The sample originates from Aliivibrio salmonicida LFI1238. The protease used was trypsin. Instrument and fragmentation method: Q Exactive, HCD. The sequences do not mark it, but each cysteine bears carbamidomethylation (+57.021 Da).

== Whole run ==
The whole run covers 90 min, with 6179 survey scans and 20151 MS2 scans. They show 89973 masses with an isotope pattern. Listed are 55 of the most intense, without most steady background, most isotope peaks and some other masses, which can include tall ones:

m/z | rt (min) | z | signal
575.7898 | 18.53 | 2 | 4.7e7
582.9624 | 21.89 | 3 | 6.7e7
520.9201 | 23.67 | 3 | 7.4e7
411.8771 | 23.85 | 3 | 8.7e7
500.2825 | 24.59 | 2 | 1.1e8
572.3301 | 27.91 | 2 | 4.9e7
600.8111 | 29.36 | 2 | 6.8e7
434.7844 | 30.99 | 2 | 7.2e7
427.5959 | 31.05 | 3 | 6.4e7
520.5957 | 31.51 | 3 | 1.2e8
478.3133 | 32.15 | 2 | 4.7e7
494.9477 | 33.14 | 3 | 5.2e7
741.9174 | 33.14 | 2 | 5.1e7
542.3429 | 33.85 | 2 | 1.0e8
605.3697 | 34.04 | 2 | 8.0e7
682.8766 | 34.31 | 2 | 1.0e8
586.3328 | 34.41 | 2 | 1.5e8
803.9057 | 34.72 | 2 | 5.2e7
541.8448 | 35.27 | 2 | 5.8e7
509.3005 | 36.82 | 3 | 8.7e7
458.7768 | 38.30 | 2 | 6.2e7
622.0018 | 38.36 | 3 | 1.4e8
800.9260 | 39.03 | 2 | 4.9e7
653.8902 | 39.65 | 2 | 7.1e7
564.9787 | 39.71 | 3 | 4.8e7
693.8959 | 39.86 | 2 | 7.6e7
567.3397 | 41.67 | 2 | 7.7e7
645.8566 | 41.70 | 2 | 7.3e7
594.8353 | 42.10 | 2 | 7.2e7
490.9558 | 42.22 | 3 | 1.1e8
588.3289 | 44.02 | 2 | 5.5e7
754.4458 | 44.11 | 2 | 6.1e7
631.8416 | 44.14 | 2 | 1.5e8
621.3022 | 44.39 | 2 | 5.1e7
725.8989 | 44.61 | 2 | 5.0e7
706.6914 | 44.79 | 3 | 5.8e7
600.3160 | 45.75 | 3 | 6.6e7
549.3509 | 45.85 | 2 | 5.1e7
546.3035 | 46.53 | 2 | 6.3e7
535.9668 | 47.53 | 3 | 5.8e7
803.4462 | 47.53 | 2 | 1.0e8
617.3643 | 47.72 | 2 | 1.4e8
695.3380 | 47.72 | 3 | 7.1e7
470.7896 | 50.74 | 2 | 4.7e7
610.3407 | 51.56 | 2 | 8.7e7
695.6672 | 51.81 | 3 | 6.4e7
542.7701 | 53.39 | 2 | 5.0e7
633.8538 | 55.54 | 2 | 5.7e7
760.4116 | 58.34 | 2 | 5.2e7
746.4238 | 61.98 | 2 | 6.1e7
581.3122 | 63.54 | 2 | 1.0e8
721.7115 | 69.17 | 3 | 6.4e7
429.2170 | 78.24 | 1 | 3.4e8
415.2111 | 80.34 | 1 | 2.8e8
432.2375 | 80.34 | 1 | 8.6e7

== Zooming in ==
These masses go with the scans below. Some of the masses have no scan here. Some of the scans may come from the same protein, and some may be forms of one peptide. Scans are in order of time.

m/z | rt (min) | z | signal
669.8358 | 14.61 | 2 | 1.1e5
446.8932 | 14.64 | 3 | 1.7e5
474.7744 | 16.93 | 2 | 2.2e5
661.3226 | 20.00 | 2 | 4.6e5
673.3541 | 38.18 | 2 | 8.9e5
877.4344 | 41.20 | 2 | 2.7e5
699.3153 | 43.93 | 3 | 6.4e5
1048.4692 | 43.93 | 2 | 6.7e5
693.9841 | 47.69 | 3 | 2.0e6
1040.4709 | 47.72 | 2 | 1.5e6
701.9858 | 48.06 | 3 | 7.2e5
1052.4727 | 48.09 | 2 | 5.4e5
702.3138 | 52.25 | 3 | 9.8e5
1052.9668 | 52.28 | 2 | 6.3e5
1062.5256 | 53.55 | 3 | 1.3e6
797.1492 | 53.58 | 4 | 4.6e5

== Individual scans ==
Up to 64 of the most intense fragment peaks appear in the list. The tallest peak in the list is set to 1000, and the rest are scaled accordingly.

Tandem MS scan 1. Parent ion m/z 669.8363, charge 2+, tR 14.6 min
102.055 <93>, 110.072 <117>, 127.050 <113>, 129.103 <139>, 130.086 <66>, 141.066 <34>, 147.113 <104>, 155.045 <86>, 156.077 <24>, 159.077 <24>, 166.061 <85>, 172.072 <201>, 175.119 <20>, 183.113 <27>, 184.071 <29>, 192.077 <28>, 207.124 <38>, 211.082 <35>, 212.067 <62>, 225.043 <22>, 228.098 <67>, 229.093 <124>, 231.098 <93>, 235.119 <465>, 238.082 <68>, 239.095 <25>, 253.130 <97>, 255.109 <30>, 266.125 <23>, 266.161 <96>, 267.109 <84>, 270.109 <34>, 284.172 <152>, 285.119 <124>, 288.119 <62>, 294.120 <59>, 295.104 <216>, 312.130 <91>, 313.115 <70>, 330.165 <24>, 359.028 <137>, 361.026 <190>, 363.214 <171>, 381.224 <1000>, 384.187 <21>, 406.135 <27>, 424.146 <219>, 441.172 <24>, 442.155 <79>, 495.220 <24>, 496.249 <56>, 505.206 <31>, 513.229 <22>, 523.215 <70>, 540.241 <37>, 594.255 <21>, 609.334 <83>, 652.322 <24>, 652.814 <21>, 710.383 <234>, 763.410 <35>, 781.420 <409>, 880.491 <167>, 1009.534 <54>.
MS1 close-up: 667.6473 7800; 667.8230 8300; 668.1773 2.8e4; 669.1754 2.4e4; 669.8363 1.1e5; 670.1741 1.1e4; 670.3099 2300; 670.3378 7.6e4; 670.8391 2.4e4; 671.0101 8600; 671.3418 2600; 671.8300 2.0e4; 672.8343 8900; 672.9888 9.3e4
Proposed sequence: GNGTEVATLDPHK
Reliability: 99%
Close rivals: -
Protein: Oligopeptide transport system permease protein B (oppA, B6EH49)
Annotated peaks: 102.055: immonium E, 110.072: immonium H, 129.103: y1-18, 130.086: y1-17, 141.066: int. GT-18, 147.113: y1, 155.045: b2-17, 159.077: int. GT, 172.072: b2, 207.124: int. PH-28, 211.082: b3-18, 212.067: b3-17, 229.093: b3, 231.098: int. TE, 235.119: int. PH, 266.161: y2-18, 270.109: int. GTE-18, 284.172: y2, 288.119: int. GTE, 312.130: b4-18, 313.115: b4-17, 330.165: int. TEV, 363.214: y3-18, 381.224: y3, 441.172: b5-18, 442.155: b5-17, 496.249: y4, 540.241: b6-18, 609.334: y5, 710.383: y6, 763.410: y7-18, 781.420: y7, 880.491: y8, 1009.534: y9

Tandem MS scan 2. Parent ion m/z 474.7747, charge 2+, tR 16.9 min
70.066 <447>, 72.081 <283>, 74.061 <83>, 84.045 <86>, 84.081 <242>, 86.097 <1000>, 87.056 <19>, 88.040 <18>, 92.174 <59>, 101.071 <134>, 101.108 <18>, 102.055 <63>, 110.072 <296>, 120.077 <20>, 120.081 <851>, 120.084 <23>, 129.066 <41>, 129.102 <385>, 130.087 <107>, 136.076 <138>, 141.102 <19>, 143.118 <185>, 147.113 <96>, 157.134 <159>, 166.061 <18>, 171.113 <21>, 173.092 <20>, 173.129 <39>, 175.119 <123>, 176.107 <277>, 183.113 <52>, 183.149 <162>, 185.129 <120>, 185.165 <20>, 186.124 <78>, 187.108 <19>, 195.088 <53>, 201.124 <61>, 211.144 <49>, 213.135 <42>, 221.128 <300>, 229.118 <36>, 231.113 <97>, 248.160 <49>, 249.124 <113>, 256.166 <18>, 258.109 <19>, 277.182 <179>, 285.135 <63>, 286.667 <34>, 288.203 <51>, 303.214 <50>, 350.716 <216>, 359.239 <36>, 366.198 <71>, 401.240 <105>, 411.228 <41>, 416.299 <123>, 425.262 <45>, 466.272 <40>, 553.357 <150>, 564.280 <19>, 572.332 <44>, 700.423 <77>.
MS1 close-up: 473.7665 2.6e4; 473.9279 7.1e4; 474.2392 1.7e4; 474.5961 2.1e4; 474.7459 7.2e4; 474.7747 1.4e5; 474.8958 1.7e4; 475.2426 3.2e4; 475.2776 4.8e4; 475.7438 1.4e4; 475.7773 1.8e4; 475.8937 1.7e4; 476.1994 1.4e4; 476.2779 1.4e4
Proposed sequence: FTFHLRK
Reliability: 99%
Close rivals: -
Protein: Oligopeptide transport system permease protein B (oppA, B6EH49)
Annotated peaks: 74.061: immonium T, 84.081: immonium K-17, 86.097: immonium L/I, 101.108: immonium K, 110.072: immonium H, 120.081: immonium F, 129.102: y1-18, 130.087: y1-17, 147.113: y1, 221.128: a2, 231.113: b2-18, 249.124: b2, 277.182: y4^2, 285.135: int. FH, 303.214: y2, 350.716: y5^2, 401.240: y6^2, 416.299: y3, 553.357: y4, 700.423: y5

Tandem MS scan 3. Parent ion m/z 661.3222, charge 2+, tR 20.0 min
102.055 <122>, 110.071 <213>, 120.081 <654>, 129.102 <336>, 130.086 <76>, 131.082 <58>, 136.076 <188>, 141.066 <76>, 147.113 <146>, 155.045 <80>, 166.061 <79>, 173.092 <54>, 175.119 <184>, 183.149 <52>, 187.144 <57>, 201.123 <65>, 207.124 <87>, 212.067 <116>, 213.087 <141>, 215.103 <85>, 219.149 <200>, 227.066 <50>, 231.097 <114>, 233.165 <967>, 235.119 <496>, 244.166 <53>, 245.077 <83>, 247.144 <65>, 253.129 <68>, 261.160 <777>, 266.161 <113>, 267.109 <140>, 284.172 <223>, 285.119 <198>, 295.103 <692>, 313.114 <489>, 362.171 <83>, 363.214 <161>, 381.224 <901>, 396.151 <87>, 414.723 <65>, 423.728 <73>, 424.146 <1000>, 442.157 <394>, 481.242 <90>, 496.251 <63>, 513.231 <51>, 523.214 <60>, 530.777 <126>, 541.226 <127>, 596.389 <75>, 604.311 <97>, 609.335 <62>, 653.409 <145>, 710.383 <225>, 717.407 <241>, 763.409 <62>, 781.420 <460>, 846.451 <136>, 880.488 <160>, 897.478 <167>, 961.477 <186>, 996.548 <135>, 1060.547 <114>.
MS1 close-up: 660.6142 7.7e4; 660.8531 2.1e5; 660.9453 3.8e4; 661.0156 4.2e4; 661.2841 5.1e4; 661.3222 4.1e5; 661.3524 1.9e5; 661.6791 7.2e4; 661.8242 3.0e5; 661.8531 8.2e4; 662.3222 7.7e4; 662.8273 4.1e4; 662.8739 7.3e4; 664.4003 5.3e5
Compared with scan 1, the neutral mass is about 17.03 Da lighter. Shared peaks include scan 1's y1, y2, y3, y4, y5, y6, y7 and y8. Moved by the same mass: that scan's b2 to 155.045, b3 to 212.067.
Proposed sequence: GN(-17.03)GTEVATLDPHK
Reliability: 70%
Close rivals: -
Protein: Oligopeptide transport system permease protein B (oppA, B6EH49), if the peptide is right
Annotated peaks: 102.055: immonium E, 110.071: immonium H, 129.102: y1-18, 130.086: y1-17, 147.113: y1, 155.045: b2, 173.092: int. AT, 207.124: int. PH-28, 212.067: b3, 213.087: int. DP, 231.097: int. TE, 235.119: int. PH, 266.161: y2-18, 284.172: y2, 285.119: a4, 295.103: b4-18, 313.114: b4, 363.214: y3-18, 381.224: y3, 424.146: b5-18, 442.157: b5, 496.251: y4, 513.231: a6, 523.214: b6-18, 541.226: b6, 609.335: y5, 710.383: y6, 763.409: y7-18, 781.420: y7, 880.488: y8

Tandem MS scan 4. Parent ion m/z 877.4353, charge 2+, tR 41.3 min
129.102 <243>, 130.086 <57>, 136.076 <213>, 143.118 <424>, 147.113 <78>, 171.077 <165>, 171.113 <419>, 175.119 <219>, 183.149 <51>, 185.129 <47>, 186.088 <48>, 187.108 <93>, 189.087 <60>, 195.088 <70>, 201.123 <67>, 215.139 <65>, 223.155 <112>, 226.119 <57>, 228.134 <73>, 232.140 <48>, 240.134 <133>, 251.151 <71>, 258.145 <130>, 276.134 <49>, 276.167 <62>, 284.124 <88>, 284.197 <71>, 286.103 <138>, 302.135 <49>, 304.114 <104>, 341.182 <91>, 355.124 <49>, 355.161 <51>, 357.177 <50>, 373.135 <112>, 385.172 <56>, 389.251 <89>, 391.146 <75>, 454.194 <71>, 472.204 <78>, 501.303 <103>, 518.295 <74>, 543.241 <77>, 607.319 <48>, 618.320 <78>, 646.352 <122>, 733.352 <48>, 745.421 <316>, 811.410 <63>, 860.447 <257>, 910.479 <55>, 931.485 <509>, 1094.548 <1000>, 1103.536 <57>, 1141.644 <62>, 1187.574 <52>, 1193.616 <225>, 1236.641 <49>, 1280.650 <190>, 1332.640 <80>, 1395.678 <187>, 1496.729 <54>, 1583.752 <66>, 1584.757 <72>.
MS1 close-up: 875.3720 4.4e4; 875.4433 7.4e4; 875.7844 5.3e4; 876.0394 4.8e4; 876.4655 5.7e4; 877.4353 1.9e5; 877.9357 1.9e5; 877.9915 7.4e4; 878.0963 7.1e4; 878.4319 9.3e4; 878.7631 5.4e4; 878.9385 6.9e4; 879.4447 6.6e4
Proposed sequence: AVSTDSVYADVQELTR
Reliability: 99%
Close rivals: -
Protein: Oligopeptide transport system permease protein B (oppA, B6EH49)
Annotated peaks: 136.076: immonium Y, 143.118: a2, 171.077: int. ST-18, 171.113: b2, 175.119: y1, 187.108: int. VS, 189.087: int. ST, 215.139: int. LT, 228.134: int. VQ, 240.134: b3-18, 258.145: b3, 276.167: y2, 284.124: int. DSV-18, 286.103: int. STD-18, 302.135: int. DSV, 304.114: int. STD, 341.182: b4-18, 357.177: int. VQE, 389.251: y3, 391.146: int. STDS, 472.204: int. DVQE, 518.295: y4, 543.241: b6-18, 646.352: y5, 745.421: y6, 860.447: y7, 931.485: y8, 1094.548: y9, 1193.616: y10, 1280.650: y11, 1395.678: y12, 1496.729: y13, 1583.752: y14, 1584.757: y14+i
Likely interfering peptide: HGVLAEFGVEM(+15.99)IGATADAIDKAEDR, charge 3, m/z 877.76; its peaks: 195.088: b2, 607.319: b6, 618.320: y5, 733.352: y6, 811.410: b8, 910.479: b9, 1103.536: y10, 1332.640: y13

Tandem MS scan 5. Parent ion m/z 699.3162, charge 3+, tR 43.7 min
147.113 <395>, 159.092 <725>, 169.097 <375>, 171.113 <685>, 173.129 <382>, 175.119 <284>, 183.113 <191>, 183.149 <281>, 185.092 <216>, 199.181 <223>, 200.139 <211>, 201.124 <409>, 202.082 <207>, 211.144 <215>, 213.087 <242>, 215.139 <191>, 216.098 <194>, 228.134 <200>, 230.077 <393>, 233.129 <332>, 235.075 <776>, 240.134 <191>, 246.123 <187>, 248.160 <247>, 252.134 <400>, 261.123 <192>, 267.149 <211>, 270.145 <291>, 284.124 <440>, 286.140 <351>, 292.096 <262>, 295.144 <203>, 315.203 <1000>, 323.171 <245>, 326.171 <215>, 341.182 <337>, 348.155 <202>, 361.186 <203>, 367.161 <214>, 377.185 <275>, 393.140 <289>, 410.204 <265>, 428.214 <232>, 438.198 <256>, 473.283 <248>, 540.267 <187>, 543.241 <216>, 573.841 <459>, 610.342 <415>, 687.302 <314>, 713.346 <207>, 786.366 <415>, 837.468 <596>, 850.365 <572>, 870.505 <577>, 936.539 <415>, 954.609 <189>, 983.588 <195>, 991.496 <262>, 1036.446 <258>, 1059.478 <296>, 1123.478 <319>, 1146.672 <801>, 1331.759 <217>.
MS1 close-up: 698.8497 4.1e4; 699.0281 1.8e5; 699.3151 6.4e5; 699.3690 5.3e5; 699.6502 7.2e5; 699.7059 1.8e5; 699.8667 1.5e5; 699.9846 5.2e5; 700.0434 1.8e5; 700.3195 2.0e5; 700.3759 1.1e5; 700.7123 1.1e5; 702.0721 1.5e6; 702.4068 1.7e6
Proposed sequence: AVDPATASPYSWYM(+15.99)EYTK
Reliability: 99%
Close rivals: -
Protein: Oligopeptide transport system permease protein B (oppA, B6EH49)
Annotated peaks: 147.113: y1, 159.092: immonium W, 171.113: b2, 248.160: y2, 252.134: int. PAT-18, 270.145: int. PAT, 284.124: int. DPA, 286.140: b3, 341.182: int. PATA, 348.155: int. SPY, 428.214: int. PATAS, 540.267: y4, 687.302: y5, 713.346: b8, 786.366: y6-64, 850.365: y6, 1036.446: y7, 1059.478: y8-64, 1123.478: y8

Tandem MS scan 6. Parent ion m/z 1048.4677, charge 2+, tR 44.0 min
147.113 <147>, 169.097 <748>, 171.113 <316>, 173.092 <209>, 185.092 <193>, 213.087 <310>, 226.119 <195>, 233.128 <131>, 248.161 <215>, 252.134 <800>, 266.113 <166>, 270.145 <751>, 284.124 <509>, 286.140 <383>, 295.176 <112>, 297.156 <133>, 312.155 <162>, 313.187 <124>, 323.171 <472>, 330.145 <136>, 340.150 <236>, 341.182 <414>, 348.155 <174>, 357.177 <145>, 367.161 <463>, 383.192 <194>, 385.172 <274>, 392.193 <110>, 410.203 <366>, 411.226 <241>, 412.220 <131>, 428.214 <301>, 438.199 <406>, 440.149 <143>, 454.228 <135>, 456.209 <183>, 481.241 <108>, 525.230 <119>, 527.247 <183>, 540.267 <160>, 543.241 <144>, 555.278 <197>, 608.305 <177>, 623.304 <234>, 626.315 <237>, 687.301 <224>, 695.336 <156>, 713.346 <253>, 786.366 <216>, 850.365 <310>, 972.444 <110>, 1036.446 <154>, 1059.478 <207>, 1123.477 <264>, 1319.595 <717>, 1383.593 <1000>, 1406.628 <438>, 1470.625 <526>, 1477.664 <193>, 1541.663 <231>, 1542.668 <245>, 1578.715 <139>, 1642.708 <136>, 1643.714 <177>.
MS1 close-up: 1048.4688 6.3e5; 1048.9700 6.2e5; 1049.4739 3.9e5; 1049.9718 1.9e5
Same neutral mass as scan 5, at another charge and at about the same time. The peaks in common include that scan's b8, y1, y2, y4, y5, y6, y7 and y8.
Proposed sequence: AVDPATASPYSWYM(+15.99)EYTK
Reliability: 99%
Close rivals: -
Protein: Oligopeptide transport system permease protein B (oppA, B6EH49)
Annotated peaks: 147.113: y1, 171.113: b2, 248.161: y2, 252.134: int. PAT-18, 270.145: int. PAT, 284.124: int. DPA, 286.140: b3, 312.155: int. VDP, 330.145: int. SPY-18, 341.182: int. PATA, 348.155: int. SPY, 357.177: int. TASP, 383.192: b4, 385.172: int. DPAT, 411.226: y3, 428.214: int. PATAS, 440.149: int. YM(+15.99)E, 454.228: b5, 540.267: y4, 555.278: b6, 608.305: b7-18, 623.304: y5-64, 626.315: b7, 687.301: y5, 695.336: b8-18, 713.346: b8, 786.366: y6-64, 850.365: y6, 972.444: y7-64, 1036.446: y7, 1059.478: y8-64, 1123.477: y8, 1319.595: y10-64, 1383.593: y10, 1406.628: y11-64, 1470.625: y11, 1477.664: y12-64, 1541.663: y12, 1542.668: y12+i, 1578.715: y13-64, 1642.708: y13, 1643.714: y13+i

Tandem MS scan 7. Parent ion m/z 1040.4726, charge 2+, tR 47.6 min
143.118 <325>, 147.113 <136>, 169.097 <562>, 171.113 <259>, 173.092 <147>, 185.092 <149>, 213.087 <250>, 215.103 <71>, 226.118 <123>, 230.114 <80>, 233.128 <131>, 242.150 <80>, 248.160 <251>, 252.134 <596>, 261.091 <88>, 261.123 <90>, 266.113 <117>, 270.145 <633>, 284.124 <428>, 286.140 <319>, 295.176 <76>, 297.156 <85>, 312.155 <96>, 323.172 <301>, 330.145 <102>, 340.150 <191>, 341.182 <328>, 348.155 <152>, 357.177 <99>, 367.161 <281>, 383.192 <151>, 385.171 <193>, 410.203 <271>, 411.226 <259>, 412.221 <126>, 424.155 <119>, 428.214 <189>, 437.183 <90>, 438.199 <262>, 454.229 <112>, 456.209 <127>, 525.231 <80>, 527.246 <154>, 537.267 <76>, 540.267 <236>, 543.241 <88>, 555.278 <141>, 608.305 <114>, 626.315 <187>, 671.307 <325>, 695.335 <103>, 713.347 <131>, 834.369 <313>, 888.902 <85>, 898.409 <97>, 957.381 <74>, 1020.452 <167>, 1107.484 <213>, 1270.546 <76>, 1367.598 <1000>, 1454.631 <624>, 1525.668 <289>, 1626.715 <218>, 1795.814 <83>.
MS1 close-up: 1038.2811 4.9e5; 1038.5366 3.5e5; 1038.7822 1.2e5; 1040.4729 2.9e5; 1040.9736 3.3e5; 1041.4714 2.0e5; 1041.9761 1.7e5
Against scan 6, this peptide measures about 15.99 Da lighter. Recurring here: scan 6's b5, b6, b7, b8, y1, y2, y3 and y4. Shifted by that mass: that scan's y5 to 671.307, y6 to 834.369, y7 to 1020.452, y8 to 1107.484, y10 to 1367.598.
Proposed sequence: AVDPATASPYSWYMEYTK
Reliability: 99%
Close rivals: -
Protein: Oligopeptide transport system permease protein B (oppA, B6EH49)
Annotated peaks: 143.118: a2, 147.113: y1, 169.097: int. PA, 171.113: b2, 173.092: int. AT, 185.092: int. SP, 213.087: int. DP, 215.103: int. VD, 233.128: int. PY-28, 248.160: y2, 252.134: int. PAT-18, 261.091: int. ME, 261.123: int. PY, 270.145: int. PAT, 284.124: int. DPA, 286.140: b3, 312.155: int. VDP, 330.145: int. SPY-18, 341.182: int. PATA, 348.155: int. SPY, 357.177: int. TASP, 383.192: b4, 385.171: int. DPAT, 411.226: y3, 424.155: int. YME, 428.214: int. PATAS, 437.183: int. YSW, 454.229: b5, 537.267: b6-18, 540.267: y4, 555.278: b6, 608.305: b7-18, 626.315: b7, 671.307: y5, 695.335: b8-18, 713.347: b8, 834.369: y6, 888.902: y15-18^2, 1020.452: y7, 1107.484: y8, 1270.546: y9, 1367.598: y10, 1454.631: y11, 1525.668: y12, 1626.715: y13

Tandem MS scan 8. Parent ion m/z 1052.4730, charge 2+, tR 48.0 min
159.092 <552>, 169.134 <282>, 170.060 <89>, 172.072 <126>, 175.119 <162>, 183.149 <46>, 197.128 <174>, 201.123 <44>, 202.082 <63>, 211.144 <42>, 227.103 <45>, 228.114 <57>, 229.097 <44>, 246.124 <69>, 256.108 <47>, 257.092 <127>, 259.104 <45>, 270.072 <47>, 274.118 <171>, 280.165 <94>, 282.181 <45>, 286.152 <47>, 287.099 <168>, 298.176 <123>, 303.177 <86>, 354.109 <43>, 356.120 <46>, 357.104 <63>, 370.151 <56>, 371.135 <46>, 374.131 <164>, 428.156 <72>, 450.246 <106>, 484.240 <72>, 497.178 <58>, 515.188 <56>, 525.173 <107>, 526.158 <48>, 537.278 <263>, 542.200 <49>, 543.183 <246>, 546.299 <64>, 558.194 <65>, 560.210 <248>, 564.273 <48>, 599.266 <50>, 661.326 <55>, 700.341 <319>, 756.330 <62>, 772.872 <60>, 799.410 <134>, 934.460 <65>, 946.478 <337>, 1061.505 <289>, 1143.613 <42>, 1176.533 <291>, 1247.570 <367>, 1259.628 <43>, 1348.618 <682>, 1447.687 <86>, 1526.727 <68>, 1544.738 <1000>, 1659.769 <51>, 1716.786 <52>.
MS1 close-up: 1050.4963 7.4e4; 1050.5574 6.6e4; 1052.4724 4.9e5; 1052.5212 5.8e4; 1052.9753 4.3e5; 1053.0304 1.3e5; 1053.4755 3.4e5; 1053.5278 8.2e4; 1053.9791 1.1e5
Proposed sequence: WSNGDPVTADDFVYSFQR
Reliability: 99%
Close rivals: -
Protein: Oligopeptide transport system permease protein B (oppA, B6EH49)
Annotated peaks: 159.092: immonium W, 169.134: int. PV-28, 172.072: int. NG, 175.119: y1, 197.128: int. PV, 201.123: int. VT, 202.082: int. SN, 246.124: a2, 256.108: b2-18, 259.104: int. SNG, 274.118: b2, 280.165: int. PVT-18, 286.152: y2-17, 287.099: int. NGD, 298.176: int. PVT, 303.177: y2, 370.151: b3-18, 371.135: b3-17, 374.131: int. SNGD, 428.156: b4-17, 450.246: y3, 484.240: int. PVTAD, 537.278: y4, 542.200: b5-18, 543.183: b5-17, 560.210: b5, 599.266: int. PVTADD, 700.341: y5, 756.330: b7, 772.872: y13^2, 799.410: y6, 946.478: y7, 1061.505: y8, 1176.533: y9, 1247.570: y10, 1348.618: y11, 1447.687: y12, 1526.727: y13-18, 1544.738: y13, 1659.769: y14, 1716.786: y15

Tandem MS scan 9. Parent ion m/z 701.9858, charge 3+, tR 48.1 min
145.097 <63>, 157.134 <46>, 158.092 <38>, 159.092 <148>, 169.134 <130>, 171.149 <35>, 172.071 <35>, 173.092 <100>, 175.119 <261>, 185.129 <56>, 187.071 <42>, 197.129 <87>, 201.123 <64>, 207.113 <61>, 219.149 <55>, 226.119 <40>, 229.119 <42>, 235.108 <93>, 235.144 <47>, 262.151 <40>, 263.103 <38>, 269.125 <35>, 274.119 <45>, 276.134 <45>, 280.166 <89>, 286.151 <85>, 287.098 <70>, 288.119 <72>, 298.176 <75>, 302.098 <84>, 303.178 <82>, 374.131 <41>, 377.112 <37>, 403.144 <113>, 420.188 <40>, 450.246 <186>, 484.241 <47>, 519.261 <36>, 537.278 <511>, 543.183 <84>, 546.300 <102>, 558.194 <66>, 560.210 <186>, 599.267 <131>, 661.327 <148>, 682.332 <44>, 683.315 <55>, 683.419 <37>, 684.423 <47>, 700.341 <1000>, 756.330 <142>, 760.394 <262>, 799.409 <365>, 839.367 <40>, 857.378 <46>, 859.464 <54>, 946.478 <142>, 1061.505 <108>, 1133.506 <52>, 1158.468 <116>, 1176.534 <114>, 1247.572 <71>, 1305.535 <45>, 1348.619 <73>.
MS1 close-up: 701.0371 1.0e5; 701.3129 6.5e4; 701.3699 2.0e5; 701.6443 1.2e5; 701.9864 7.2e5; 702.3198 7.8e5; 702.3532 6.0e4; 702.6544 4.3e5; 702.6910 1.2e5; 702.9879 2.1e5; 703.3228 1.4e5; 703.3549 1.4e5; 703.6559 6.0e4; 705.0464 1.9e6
The same neutral mass as scan 8, at another charge and at about the same time. Shared peaks include that scan's y4, y5, y6, y7, y8, y9, y10 and y11.
Proposed sequence: WSNGDPVTADDFVYSFQR
Reliability: 99%
Close rivals: -
Protein: Oligopeptide transport system permease protein B (oppA, B6EH49)
Annotated peaks: 145.097: int. TA-28, 158.092: y1-17, 159.092: immonium W, 169.134: int. PV-28, 172.071: int. NG, 173.092: int. TA, 175.119: y1, 187.071: int. AD, 197.129: int. PV, 201.123: int. VT, 207.113: int. SF-28, 235.108: int. SF, 263.103: int. DF, 274.119: b2, 276.134: int. FQ, 280.166: int. PVT-18, 286.151: y2-17, 287.098: int. NGD, 288.119: int. TAD, 298.176: int. PVT, 302.098: int. ADD, 303.178: y2, 374.131: int. SNGD, 403.144: int. TADD, 450.246: y3, 484.241: int. PVTAD, 537.278: y4, 543.183: b5-17, 560.210: b5, 599.267: int. PVTADD, 682.332: y5-18, 683.315: y5-17, 700.341: y5, 756.330: b7, 799.409: y6, 839.367: b8-18, 857.378: b8, 946.478: y7, 1061.505: y8, 1158.468: b11, 1176.534: y9, 1247.572: y10, 1305.535: b12, 1348.619: y11

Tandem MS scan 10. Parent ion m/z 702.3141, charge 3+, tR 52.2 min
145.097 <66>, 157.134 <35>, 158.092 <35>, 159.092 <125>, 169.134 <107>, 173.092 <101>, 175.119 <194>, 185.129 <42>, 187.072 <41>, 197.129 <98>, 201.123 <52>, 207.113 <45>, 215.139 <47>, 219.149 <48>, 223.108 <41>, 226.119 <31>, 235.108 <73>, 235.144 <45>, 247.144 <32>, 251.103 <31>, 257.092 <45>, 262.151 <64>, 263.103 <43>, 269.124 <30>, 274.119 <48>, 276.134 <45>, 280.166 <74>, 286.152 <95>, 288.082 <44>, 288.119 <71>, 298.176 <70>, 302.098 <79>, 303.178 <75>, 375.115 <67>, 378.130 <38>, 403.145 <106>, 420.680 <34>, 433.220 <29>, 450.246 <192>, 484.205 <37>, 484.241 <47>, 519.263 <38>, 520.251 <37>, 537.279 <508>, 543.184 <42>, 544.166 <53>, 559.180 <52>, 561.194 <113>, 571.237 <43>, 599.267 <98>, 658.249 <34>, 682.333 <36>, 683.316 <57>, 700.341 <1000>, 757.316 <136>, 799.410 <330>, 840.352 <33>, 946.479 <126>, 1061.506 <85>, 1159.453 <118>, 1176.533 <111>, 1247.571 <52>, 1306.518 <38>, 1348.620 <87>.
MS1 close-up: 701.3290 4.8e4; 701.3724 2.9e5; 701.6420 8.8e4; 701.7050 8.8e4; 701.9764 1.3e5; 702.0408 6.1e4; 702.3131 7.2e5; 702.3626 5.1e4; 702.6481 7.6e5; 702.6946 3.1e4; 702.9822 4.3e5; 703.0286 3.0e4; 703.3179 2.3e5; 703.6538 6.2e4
Against scan 9, this peptide measures about 0.98 Da heavier. The peaks in common include that scan's y4, y5, y6, y7, y8, y9, y10 and y11. Shifted by that mass: that scan's b5 to 561.194, b7 to 757.316, b11 to 1159.453, b12 to 1306.518.
Proposed sequence: WSN(+0.98)GDPVTADDFVYSFQR
Reliability: 95%
Close rivals: -
Protein: Oligopeptide transport system permease protein B (oppA, B6EH49)
Annotated peaks: 145.097: int. TA-28, 158.092: y1-17, 159.092: immonium W, 169.134: int. PV-28, 173.092: int. TA, 175.119: y1, 187.072: int. AD, 197.129: int. PV, 201.123: int. VT, 207.113: int. SF-28, 219.149: int. FV-28, 223.108: int. YS-28, 235.108: int. SF, 247.144: int. FV, 251.103: int. YS, 263.103: int. DF, 274.119: b2, 276.134: int. FQ, 280.166: int. PVT-18, 286.152: y2-17, 288.082: int. N(+0.98)GD, 288.119: int. TAD, 298.176: int. PVT, 302.098: int. ADD, 303.178: y2, 375.115: int. SN(+0.98)GD, 378.130: int. DDF, 403.145: int. TADD, 433.220: y3-17, 450.246: y3, 484.241: int. PVTAD, 519.263: y4-18, 520.251: y4-17, 537.279: y4, 543.184: b5-18, 544.166: b5-17, 561.194: b5, 599.267: int. PVTADD, 658.249: b6, 682.333: y5-18, 683.316: y5-17, 700.341: y5, 757.316: b7, 799.410: y6, 840.352: b8-18, 946.479: y7, 1061.506: y8, 1159.453: b11, 1176.533: y9, 1247.571: y10, 1306.518: b12, 1348.620: y11

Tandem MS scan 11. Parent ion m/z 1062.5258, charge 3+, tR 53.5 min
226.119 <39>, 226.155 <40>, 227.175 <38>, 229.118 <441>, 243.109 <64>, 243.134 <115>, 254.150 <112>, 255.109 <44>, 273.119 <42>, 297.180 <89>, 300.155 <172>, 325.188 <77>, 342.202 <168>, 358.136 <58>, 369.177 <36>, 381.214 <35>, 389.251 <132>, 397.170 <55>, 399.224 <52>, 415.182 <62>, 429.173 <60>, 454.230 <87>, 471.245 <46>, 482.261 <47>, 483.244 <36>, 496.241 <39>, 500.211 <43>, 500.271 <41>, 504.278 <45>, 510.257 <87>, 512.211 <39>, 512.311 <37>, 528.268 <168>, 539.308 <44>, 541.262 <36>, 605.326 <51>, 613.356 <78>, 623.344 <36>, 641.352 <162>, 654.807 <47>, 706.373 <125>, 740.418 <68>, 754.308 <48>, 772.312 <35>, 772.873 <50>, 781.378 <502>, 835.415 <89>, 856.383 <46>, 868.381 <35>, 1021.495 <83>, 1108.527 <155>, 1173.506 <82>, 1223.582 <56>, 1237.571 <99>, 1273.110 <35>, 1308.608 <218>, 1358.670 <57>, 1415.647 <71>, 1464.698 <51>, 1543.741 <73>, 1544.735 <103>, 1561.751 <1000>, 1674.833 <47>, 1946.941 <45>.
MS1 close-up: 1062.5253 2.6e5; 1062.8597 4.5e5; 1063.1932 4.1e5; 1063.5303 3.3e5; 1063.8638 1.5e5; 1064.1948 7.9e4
Proposed sequence: DLLEGLVNQDAAGNTIPGVAESWETTDNKK
Reliability: 99%
Close rivals: -
Protein: Oligopeptide transport system permease protein B (oppA, B6EH49)
Annotated peaks: 227.175: int. LL, 229.118: b2, 243.109: int. NQ, 243.134: int. LE, 254.150: int. PGV, 255.109: int. GNT-18, 273.119: int. GNT, 300.155: int. LEG, 325.188: int. PGVA, 342.202: b3, 358.136: int. NQD, 389.251: y3, 399.224: int. EGLV, 429.173: int. NQDA, 454.230: int. PGVAE, 471.245: b4, 500.271: a5, 504.278: y4, 510.257: b5-18, 528.268: b5, 541.262: int. PGVAES, 605.326: y5, 613.356: a6, 623.344: b6-18, 641.352: b6, 654.807: y11^2, 706.373: y6, 740.418: b7, 772.873: y14-17^2, 781.378: y14^2, 835.415: y7, 1021.495: y8, 1108.527: y9, 1223.582: y23^2, 1237.571: y10, 1273.110: y24^2, 1308.608: y11, 1464.698: y13, 1543.741: y14-18, 1544.735: y14-17, 1561.751: y14, 1674.833: y15, 1946.941: y18

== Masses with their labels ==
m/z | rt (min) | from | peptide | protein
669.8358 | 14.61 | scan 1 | GNGTEVATLDPHK | oppA
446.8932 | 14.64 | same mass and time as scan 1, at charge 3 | GNGTEVATLDPHK | oppA
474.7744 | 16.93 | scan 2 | FTFHLRK | oppA
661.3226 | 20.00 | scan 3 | GN(-17.03)GTEVATLDPHK (uncertain) | oppA, if the peptide is right
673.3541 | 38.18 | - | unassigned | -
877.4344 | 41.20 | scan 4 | AVSTDSVYADVQELTR | oppA
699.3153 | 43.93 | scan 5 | AVDPATASPYSWYM(+15.99)EYTK | oppA
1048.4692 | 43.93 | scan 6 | AVDPATASPYSWYM(+15.99)EYTK | oppA
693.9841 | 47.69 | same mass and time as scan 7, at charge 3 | AVDPATASPYSWYMEYTK | oppA
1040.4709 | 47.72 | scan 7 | AVDPATASPYSWYMEYTK | oppA
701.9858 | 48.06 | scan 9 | WSNGDPVTADDFVYSFQR | oppA
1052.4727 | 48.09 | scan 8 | WSNGDPVTADDFVYSFQR | oppA
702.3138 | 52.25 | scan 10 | WSN(+0.98)GDPVTADDFVYSFQR | oppA
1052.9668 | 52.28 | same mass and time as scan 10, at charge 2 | WSN(+0.98)GDPVTADDFVYSFQR | oppA
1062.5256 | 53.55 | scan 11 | DLLEGLVNQDAAGNTIPGVAESWETTDNKK | oppA
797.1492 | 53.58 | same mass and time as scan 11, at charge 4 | DLLEGLVNQDAAGNTIPGVAESWETTDNKK | oppA

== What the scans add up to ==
- Scans 1, 2, 4, 5, 6, 7, 8, 9, 10 and 11: 6 peptides of Oligopeptide transport system permease protein B (oppA, B6EH49). These scans cover residues 40-68, 80-116 and 120-155 of its 554 residues. Scan 3 may belong here too.